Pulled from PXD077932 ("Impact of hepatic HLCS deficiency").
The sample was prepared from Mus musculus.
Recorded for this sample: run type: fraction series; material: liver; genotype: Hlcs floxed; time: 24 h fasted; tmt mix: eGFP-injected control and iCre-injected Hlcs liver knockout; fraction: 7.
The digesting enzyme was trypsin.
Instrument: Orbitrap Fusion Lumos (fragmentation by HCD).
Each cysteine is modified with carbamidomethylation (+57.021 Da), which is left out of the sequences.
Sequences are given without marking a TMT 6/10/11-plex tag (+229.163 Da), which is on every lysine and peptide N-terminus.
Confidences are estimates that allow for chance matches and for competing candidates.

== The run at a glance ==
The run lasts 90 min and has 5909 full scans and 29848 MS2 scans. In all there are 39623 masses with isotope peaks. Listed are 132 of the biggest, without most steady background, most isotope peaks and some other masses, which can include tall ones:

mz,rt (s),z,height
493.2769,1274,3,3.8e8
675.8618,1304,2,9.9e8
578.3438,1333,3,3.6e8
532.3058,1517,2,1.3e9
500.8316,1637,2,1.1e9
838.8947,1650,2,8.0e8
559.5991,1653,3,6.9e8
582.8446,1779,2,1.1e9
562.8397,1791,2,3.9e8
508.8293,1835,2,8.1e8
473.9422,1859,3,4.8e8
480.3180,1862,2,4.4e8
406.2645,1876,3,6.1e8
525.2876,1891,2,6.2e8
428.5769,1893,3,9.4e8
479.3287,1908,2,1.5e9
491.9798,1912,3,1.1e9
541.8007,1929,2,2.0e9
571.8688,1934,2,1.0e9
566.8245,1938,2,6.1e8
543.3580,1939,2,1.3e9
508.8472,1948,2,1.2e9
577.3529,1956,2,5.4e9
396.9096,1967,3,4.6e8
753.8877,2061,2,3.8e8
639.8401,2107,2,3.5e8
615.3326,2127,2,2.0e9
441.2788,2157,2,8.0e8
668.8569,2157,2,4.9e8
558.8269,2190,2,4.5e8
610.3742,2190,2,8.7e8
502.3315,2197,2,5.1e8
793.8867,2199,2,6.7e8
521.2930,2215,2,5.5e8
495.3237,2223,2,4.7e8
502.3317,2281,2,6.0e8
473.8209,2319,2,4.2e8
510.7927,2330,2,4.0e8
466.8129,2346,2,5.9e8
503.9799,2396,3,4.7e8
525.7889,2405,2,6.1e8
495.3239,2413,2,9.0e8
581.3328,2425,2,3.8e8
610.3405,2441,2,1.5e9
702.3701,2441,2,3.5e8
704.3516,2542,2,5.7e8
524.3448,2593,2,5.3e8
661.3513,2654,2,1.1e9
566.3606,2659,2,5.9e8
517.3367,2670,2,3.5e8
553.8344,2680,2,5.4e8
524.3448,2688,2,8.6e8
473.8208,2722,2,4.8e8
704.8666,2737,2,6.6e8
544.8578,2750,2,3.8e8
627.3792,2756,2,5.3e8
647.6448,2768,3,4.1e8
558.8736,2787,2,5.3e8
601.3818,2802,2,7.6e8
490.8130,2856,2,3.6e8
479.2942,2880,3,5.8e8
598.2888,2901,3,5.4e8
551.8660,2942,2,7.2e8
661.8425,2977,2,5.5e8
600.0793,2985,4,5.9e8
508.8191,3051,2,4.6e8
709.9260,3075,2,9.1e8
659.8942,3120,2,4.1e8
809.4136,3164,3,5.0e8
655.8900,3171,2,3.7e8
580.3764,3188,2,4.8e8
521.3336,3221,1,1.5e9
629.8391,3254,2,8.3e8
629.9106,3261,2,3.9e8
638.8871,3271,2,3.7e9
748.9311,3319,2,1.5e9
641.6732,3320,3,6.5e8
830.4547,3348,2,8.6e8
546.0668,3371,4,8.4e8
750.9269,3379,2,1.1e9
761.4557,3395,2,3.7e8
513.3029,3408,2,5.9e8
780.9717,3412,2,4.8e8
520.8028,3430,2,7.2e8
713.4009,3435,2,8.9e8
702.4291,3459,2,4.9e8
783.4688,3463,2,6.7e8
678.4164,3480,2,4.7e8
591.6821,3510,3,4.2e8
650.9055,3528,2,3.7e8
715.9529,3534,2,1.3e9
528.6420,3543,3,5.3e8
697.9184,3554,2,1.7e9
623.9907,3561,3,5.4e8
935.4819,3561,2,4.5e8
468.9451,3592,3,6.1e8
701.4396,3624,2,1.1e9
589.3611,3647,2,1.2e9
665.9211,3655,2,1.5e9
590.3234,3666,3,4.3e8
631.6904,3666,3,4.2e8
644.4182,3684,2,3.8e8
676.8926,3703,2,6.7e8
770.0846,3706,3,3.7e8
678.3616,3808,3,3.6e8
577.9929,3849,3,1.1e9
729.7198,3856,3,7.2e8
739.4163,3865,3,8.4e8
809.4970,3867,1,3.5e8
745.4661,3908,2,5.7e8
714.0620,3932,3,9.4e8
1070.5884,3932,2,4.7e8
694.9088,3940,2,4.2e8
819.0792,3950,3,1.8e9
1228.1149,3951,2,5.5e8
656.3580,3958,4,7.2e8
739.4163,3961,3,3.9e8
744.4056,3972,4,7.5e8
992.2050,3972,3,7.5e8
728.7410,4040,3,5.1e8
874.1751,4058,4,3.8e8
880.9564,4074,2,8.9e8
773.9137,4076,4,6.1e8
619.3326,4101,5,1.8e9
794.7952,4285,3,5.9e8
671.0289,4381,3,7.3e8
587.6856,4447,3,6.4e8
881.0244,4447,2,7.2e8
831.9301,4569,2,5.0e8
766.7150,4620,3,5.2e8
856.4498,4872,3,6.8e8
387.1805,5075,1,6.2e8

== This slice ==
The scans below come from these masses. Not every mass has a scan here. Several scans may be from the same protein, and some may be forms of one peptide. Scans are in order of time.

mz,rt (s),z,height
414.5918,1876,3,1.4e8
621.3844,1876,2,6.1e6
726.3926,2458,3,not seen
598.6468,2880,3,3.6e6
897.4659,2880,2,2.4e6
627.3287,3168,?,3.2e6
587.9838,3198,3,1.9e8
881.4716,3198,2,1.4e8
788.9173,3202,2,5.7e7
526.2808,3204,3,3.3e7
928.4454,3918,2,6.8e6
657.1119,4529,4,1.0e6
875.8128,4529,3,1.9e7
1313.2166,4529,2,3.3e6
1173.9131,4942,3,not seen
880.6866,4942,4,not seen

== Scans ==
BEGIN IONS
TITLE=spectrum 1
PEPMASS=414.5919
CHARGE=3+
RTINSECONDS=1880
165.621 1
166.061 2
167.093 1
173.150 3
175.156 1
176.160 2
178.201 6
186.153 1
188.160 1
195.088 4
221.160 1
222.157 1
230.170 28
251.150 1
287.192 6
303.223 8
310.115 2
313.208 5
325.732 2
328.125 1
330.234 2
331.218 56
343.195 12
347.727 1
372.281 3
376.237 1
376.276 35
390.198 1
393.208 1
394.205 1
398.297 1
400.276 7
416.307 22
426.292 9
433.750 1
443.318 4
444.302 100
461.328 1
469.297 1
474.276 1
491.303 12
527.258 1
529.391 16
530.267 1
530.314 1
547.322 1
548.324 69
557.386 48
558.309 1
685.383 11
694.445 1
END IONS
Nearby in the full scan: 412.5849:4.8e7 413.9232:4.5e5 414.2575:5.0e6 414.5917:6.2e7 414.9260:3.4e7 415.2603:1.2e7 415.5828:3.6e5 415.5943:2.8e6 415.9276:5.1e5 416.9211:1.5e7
Candidate peptides:
#1 TLIHGDK (confidence 99%)
Source protein: Cytosolic 10-formyltetrahydrofolate dehydrogenase (Aldh1l1, Q8R0Y6)
Peak labels: 376.276 y1 | 491.303 y2 | 548.324 y3 | 685.383 y4 | 343.195 y4^2 | 331.218 b1 | 444.302 b2 | 557.386 b3 | 694.445 b4 | 347.727 b4^2 | 376.237 b5^2 | 433.750 b6^2 | 474.276 y2-NH3 | 530.314 y3-H2O | 426.292 b2-H2O | 303.223 a1 | 416.307 a2 | 529.391 a3 | 167.093 int HG-CO | 195.088 int HG | 251.150 int IH | 310.115 int HGD | 230.170 cleaved tag

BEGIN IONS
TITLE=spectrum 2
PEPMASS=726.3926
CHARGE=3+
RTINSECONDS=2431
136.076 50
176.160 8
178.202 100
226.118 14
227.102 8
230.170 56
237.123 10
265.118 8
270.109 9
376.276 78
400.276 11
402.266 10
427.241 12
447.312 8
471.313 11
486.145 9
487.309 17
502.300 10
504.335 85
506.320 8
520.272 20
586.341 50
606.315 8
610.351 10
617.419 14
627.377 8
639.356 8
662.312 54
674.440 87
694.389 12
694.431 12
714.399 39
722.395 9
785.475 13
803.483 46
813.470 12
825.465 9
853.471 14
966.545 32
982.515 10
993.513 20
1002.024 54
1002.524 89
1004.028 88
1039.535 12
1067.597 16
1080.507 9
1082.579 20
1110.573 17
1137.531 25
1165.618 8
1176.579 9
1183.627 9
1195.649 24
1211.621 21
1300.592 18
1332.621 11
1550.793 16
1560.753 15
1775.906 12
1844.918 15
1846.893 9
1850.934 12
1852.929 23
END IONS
Candidate peptides: unassigned

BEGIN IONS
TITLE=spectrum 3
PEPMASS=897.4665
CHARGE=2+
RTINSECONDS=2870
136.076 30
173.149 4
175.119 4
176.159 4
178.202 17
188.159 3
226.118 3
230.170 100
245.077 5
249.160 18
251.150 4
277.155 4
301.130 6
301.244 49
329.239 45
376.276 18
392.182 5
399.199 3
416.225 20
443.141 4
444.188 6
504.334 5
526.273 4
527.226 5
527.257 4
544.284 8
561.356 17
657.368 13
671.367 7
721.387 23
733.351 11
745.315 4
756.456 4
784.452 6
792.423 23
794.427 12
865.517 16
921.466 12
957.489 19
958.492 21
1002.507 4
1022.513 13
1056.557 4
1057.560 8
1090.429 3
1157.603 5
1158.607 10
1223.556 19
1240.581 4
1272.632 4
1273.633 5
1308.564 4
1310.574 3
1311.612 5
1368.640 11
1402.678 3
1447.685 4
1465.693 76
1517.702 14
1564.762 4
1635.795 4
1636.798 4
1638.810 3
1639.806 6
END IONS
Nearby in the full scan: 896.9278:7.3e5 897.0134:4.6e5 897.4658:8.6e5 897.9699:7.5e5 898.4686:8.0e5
Candidate peptides:
#1 VPGAW[+31.9898]TEACGQK (confidence 90%)
Source protein: Cytosolic 10-formyltetrahydrofolate dehydrogenase (Aldh1l1, Q8R0Y6)
Peak labels: 376.276 y1 | 504.334 y2 | 561.356 y3 | 721.387 y4 | 792.423 y5 | 921.466 y6 | 1022.513 y7 | 1240.581 y8 | 1311.612 y9 | 1368.640 y10 | 1465.693 y11 | 733.351 y11^2 | 329.239 b1 | 1002.507 b7 | 1223.556 y8-NH3 | 1447.685 y11-H2O | 301.244 a1 | 226.118 int PGA | 444.188 int PGAW[+31.9898] | 230.170 cleaved tag

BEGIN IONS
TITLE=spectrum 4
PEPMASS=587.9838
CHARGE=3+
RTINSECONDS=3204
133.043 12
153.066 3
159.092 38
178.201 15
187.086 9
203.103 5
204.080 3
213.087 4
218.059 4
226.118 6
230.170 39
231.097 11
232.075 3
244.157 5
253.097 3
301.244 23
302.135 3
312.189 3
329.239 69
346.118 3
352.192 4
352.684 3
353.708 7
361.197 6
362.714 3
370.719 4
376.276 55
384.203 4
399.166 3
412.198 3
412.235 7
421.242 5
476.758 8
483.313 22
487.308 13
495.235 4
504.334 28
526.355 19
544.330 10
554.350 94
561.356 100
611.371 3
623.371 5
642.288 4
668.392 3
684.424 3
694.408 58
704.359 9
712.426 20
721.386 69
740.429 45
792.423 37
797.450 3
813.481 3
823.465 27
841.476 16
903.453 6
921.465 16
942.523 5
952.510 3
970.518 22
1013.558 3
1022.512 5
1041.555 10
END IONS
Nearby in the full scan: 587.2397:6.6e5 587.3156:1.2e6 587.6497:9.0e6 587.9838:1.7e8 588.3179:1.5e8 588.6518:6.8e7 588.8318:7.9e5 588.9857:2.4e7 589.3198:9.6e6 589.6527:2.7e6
Against scan 3, this peptide measures about 31.99 Da lighter. Recurring here: scan 3's b1, y1, y2, y3, y4, y5, y6 and y7. Shifted by that mass: that scan's b7 to 970.518.
Candidate peptides:
#1 VPGAWTEACGQK (confidence 99%)
Source protein: Cytosolic 10-formyltetrahydrofolate dehydrogenase (Aldh1l1, Q8R0Y6)
Peak labels: 376.276 y1 | 504.334 y2 | 561.356 y3 | 721.386 y4 | 361.197 y4^2 | 792.423 y5 | 921.465 y6 | 1022.512 y7 | 329.239 b1 | 483.313 b3 | 554.350 b4 | 740.429 b5 | 841.476 b6 | 970.518 b7 | 1041.555 b8 | 487.308 y2-NH3 | 244.157 y2-NH3^2 | 544.330 y3-NH3 | 704.359 y4-NH3 | 352.684 y4-NH3^2 | 903.453 y6-H2O | 823.465 b6-H2O | 952.510 b7-H2O | 301.244 a1 | 526.355 a4 | 813.481 a6 | 942.523 a7 | 1013.558 a8 | 203.103 int TE-CO | 204.080 int AC-CO | 213.087 int TE-H2O | 218.059 int CG | 226.118 int PGA | 231.097 int TE | 232.075 int AC | 302.135 int TEA | 346.118 int CGQ | 412.198 int PGAW | 642.288 int PGAWTE | 133.043 imm. C(cam) | 159.092 imm. W | 230.170 cleaved tag

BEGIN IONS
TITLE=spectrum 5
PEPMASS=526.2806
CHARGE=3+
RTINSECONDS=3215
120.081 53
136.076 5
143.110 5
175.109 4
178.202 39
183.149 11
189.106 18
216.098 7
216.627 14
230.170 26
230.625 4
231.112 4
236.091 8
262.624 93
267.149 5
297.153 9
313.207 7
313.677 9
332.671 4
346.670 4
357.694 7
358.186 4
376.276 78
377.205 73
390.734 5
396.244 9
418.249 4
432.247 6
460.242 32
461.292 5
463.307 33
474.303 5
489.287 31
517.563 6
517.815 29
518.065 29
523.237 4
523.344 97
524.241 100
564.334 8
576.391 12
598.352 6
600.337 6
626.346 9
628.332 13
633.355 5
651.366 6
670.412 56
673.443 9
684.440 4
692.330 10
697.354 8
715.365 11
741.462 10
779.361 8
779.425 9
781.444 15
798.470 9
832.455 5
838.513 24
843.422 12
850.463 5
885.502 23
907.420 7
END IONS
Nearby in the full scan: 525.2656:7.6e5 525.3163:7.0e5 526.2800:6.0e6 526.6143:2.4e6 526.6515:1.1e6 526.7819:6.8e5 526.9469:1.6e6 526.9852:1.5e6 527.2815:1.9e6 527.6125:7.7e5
Candidate peptides:
#1 M[+15.9949]M[+15.9949]PASQFFK (confidence 99%)
Source protein: Cytosolic 10-formyltetrahydrofolate dehydrogenase (Aldh1l1, Q8R0Y6)
Peak labels: 376.276 y1 | 523.344 y2 | 670.412 y3 | 798.470 y4 | 885.502 y5 | 377.205 b1 | 524.241 b2 | 692.330 b4 | 779.361 b5 | 907.420 b6 | 781.444 y4-NH3 | 460.242 b2-CH4SO | 628.332 b4-CH4SO | 715.365 b5-CH4SO | 843.422 b6-CH4SO | 216.098 int SQ | 120.081 imm. F | 230.170 cleaved tag

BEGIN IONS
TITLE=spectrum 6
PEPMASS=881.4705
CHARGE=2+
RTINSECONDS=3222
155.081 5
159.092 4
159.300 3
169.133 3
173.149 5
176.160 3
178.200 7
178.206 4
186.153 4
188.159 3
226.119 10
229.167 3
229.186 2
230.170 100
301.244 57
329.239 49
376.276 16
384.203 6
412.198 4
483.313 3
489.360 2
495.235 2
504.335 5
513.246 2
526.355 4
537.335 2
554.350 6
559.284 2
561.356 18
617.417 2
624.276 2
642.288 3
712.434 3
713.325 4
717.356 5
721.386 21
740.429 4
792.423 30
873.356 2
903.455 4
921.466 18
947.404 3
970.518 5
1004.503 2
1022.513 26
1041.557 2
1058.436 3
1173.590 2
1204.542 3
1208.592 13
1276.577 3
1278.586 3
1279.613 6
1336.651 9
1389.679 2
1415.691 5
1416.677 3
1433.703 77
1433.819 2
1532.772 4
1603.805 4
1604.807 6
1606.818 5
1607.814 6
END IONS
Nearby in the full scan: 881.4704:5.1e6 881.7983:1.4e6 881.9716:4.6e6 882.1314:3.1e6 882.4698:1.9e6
Same neutral mass as scan 4, at another charge and at about the same time. Shared peaks include that scan's b8, y1, y2, y3, y4, y5, y6 and y7.
Candidate peptides:
#1 VPGAWTEACGQK (confidence 99%)
Source protein: Cytosolic 10-formyltetrahydrofolate dehydrogenase (Aldh1l1, Q8R0Y6)
Peak labels: 376.276 y1 | 504.335 y2 | 561.356 y3 | 721.386 y4 | 792.423 y5 | 921.466 y6 | 1022.513 y7 | 1208.592 y8 | 1336.651 y10 | 1433.703 y11 | 717.356 y11^2 | 329.239 b1 | 483.313 b3 | 554.350 b4 | 740.429 b5 | 970.518 b7 | 1041.557 b8 | 903.455 y6-H2O | 1004.503 y7-H2O | 1415.691 y11-H2O | 1416.677 y11-NH3 | 301.244 a1 | 526.355 a4 | 712.434 a5 | 155.081 int PG | 226.119 int PGA | 412.198 int PGAW | 513.246 int PGAWT | 642.288 int PGAWTE | 159.092 imm. W | 230.170 cleaved tag

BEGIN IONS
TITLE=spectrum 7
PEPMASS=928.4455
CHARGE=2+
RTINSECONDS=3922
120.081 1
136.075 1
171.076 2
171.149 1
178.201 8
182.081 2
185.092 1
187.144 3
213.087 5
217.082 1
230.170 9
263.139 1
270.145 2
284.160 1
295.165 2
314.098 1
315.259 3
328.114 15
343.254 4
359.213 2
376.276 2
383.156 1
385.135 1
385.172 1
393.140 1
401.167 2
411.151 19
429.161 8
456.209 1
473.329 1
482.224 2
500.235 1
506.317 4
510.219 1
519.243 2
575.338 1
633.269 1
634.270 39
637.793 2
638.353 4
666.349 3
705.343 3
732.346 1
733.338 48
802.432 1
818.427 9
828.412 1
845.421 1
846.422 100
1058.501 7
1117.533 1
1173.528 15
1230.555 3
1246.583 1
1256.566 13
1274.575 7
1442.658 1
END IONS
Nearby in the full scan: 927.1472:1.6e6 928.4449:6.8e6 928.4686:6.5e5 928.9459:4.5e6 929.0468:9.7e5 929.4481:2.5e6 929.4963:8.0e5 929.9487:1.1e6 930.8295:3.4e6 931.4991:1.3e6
Candidate peptides:
#1 ECDVLPDDTVSTLY (confidence 99%)
Source protein: Cytosolic 10-formyltetrahydrofolate dehydrogenase (Aldh1l1, Q8R0Y6)
Peak labels: 182.081 y1 | 295.165 y2 | 359.213 b1 | 519.243 b2 | 634.270 b3 | 733.338 b4 | 846.422 b5 | 1058.501 b7 | 1173.528 b8 | 1274.575 b9 | 828.412 b5-H2O | 1256.566 b9-H2O | 1442.658 b11-H2O | 705.343 a4 | 818.427 a5 | 1246.583 a9 | 185.092 int PD-CO | 213.087 int PD | 217.082 int DT | 328.114 int PDD | 429.161 int PDDT | 136.075 imm. Y | 230.170 cleaved tag

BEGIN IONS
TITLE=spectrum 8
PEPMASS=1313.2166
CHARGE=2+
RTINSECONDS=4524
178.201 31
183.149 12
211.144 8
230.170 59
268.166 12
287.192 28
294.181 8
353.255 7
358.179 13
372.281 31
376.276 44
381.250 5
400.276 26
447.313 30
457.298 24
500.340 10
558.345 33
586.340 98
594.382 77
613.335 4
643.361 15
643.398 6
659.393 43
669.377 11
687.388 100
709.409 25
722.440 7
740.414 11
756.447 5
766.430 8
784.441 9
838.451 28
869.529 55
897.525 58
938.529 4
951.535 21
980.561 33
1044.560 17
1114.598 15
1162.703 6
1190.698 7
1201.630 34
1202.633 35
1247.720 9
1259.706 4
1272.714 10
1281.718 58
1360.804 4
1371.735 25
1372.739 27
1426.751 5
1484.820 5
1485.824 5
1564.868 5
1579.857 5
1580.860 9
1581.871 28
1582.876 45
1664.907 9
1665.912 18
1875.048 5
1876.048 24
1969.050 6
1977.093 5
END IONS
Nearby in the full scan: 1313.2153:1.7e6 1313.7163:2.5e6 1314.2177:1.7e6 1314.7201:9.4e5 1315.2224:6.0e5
Candidate peptides:
#1 GIGETPIM[+15.9949]PLGISYIEDFAK (confidence 99%)
Source protein: Solute carrier organic anion transporter family member 1A1 (Slco1a1, Q9QXZ6) (or a close relative)
Peak labels: 376.276 y1 | 447.313 y2 | 594.382 y3 | 709.409 y4 | 838.451 y5 | 951.535 y6 | 1114.598 y7 | 1201.630 y8 | 1371.735 y10 | 1484.820 y11 | 1581.871 y12 | 287.192 b1 | 400.276 b2 | 457.298 b3 | 586.340 b4 | 687.388 b5 | 784.441 b6 | 897.525 b7 | 1044.560 b8 | 1664.907 y13-CH4SO | 1875.048 y15-CH4SO | 669.377 b5-H2O | 766.430 b6-H2O | 980.561 b8-CH4SO | 1190.698 b10-CH4SO | 1247.720 b11-CH4SO | 1360.804 b12-CH4SO | 372.281 a2 | 558.345 a4 | 659.393 a5 | 756.447 a6 | 869.529 a7 | 183.149 int PI-CO | 211.144 int PI | 268.166 int PLG | 358.179 int PIM[+15.9949] | 381.250 int PLGI | 230.170 cleaved tag | 1202.633 y8 isotope | 1372.739 y10 isotope | 1485.824 y11 isotope | 1582.876 y12 isotope

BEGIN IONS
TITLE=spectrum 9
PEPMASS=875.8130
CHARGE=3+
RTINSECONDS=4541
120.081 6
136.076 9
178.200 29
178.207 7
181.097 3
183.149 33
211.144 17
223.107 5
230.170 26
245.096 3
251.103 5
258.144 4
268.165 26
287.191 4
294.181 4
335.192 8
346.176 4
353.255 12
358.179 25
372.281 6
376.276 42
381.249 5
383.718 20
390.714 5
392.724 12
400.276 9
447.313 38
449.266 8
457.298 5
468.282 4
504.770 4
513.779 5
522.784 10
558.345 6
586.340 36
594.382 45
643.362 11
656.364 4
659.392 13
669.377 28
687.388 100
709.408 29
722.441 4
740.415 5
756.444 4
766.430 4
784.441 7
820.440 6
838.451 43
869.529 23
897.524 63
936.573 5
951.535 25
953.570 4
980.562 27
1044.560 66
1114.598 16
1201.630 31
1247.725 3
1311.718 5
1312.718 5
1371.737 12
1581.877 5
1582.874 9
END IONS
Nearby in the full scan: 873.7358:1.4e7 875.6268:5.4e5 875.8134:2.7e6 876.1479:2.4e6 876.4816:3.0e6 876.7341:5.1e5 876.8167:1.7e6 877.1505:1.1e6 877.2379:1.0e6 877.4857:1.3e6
Same neutral mass as scan 8, in a different charge state and at about the same time. Shared peaks include scan 8's y3, y4, y5, y6, y7, y8, y10 and y12.
Candidate peptides:
#1 GIGETPIM[+15.9949]PLGISYIEDFAK (confidence 99%)
Source protein: Solute carrier organic anion transporter family member 1A1 (Slco1a1, Q9QXZ6) (or a close relative)
Peak labels: 376.276 y1 | 447.313 y2 | 594.382 y3 | 709.408 y4 | 838.451 y5 | 951.535 y6 | 1114.598 y7 | 1201.630 y8 | 1371.737 y10 | 1581.877 y12 | 287.191 b1 | 400.276 b2 | 457.298 b3 | 586.340 b4 | 687.388 b5 | 784.441 b6 | 897.524 b7 | 1044.560 b8 | 1311.718 b11 | 820.440 y5-H2O | 669.377 b5-H2O | 766.430 b6-H2O | 980.562 b8-CH4SO | 1247.725 b11-CH4SO | 372.281 a2 | 558.345 a4 | 659.392 a5 | 756.444 a6 | 869.529 a7 | 183.149 int PI-CO | 211.144 int PI | 223.107 int SY-CO | 245.096 int M[+15.9949]P | 251.103 int SY | 258.144 int GIS | 268.165 int PLG | 358.179 int PIM[+15.9949] | 381.249 int PLGI | 468.282 int PLGIS | 120.081 imm. F | 136.076 imm. Y | 230.170 cleaved tag | 1312.718 b11 isotope | 1582.874 y12 isotope

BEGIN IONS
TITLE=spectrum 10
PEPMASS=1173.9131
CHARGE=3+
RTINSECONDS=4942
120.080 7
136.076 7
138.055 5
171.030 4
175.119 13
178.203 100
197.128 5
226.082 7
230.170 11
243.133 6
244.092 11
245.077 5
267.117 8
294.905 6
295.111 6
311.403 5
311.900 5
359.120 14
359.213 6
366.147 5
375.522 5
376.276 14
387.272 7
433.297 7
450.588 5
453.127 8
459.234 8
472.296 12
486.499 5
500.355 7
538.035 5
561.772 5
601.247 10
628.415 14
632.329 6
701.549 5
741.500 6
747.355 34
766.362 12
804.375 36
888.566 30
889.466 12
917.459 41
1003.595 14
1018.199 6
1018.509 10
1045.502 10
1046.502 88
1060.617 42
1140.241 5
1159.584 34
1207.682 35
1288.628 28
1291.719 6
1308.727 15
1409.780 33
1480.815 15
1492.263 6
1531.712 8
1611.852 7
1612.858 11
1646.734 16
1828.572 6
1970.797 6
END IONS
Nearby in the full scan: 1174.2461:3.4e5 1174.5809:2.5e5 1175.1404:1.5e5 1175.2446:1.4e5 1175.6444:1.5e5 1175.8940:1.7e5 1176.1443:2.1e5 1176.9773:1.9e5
Candidate peptides:
#1 ELCDGLELENEDVYMATTFGDFIQLLVR (confidence 99%)
Source protein: Cytosolic 10-formyltetrahydrofolate dehydrogenase (Aldh1l1, Q8R0Y6)
Peak labels: 175.119 y1 | 387.272 y3 | 500.355 y4 | 628.415 y5 | 741.500 y6 | 888.566 y7 | 1003.595 y8 | 1060.617 y9 | 1207.682 y10 | 1308.727 y11 | 1409.780 y12 | 1480.815 y13 | 1611.852 y14 | 359.213 b1 | 472.296 b2 | 632.329 b3 | 747.355 b4 | 804.375 b5 | 917.459 b6 | 1046.502 b7 | 1159.584 b8 | 1288.628 b9 | 1531.712 b11 | 1646.734 b12 | 889.466 a6 | 1018.509 a7 | 226.082 int EN-H2O | 243.133 int LE | 244.092 int EN | 245.077 int ED | 267.117 int YM-CO | 295.111 int YM | 359.120 int NED | 366.147 int YMA | 120.080 imm. F | 136.076 imm. Y | 230.170 cleaved tag | 1612.858 y14 isotope

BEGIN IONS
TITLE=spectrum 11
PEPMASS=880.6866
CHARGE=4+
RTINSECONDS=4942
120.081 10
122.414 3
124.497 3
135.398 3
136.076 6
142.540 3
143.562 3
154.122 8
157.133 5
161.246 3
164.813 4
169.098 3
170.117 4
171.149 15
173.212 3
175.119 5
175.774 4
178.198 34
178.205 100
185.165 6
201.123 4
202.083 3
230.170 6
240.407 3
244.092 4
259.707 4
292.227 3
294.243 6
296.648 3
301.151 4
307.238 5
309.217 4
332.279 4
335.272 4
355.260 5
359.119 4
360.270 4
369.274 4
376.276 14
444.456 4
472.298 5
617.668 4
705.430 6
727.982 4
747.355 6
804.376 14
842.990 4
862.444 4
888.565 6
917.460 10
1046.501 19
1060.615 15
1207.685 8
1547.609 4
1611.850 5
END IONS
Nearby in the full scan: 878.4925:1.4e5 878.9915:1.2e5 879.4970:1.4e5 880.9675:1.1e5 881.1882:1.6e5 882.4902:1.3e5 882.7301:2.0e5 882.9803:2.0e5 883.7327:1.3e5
The same neutral mass as scan 10, at another charge and at about the same time. The peaks in common include scan 10's b5, b6, b7, y1, y7, y9, y10 and y14.
Candidate peptides:
#1 ELCDGLELENEDVYMATTFGDFIQLLVR (confidence 90%)
Source protein: Cytosolic 10-formyltetrahydrofolate dehydrogenase (Aldh1l1, Q8R0Y6)
Peak labels: 175.119 y1 | 888.565 y7 | 1060.615 y9 | 1207.685 y10 | 1611.850 y14 | 472.298 b2 | 747.355 b4 | 804.376 b5 | 917.460 b6 | 1046.501 b7 | 359.119 int NED | 120.081 imm. F | 136.076 imm. Y | 230.170 cleaved tag

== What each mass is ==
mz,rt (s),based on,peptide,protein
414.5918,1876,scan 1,TLIHGDK,Aldh1l1
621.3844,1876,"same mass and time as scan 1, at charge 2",TLIHGDK,Aldh1l1
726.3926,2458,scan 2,no label,-
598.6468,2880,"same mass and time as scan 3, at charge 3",VPGAW[+31.9898]TEACGQK,Aldh1l1
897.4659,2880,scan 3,VPGAW[+31.9898]TEACGQK,Aldh1l1
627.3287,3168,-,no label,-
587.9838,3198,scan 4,VPGAWTEACGQK,Aldh1l1
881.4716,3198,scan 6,VPGAWTEACGQK,Aldh1l1
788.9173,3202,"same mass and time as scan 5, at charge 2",M[+15.9949]M[+15.9949]PASQFFK,Aldh1l1
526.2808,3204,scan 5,M[+15.9949]M[+15.9949]PASQFFK,Aldh1l1
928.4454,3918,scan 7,ECDVLPDDTVSTLY,Aldh1l1
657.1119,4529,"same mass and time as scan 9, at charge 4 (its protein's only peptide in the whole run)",GIGETPIM[+15.9949]PLGISYIEDFAK,Slco1a1 (or a close relative) (rests on one peptide)
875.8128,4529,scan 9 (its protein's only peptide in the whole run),GIGETPIM[+15.9949]PLGISYIEDFAK,Slco1a1 (or a close relative) (rests on one peptide)
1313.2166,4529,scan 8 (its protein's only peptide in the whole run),GIGETPIM[+15.9949]PLGISYIEDFAK,Slco1a1 (or a close relative) (rests on one peptide)
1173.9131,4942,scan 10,ELCDGLELENEDVYMATTFGDFIQLLVR,Aldh1l1
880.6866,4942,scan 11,ELCDGLELENEDVYMATTFGDFIQLLVR,Aldh1l1

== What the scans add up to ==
- Scans 1, 3, 4, 5, 6, 7, 10 and 11: 5 peptides of Cytosolic 10-formyltetrahydrofolate dehydrogenase (Aldh1l1, Q8R0Y6). These scans cover residues 122-128, 151-164, 230-241, 299-307 and 366-393 of its 902 residues.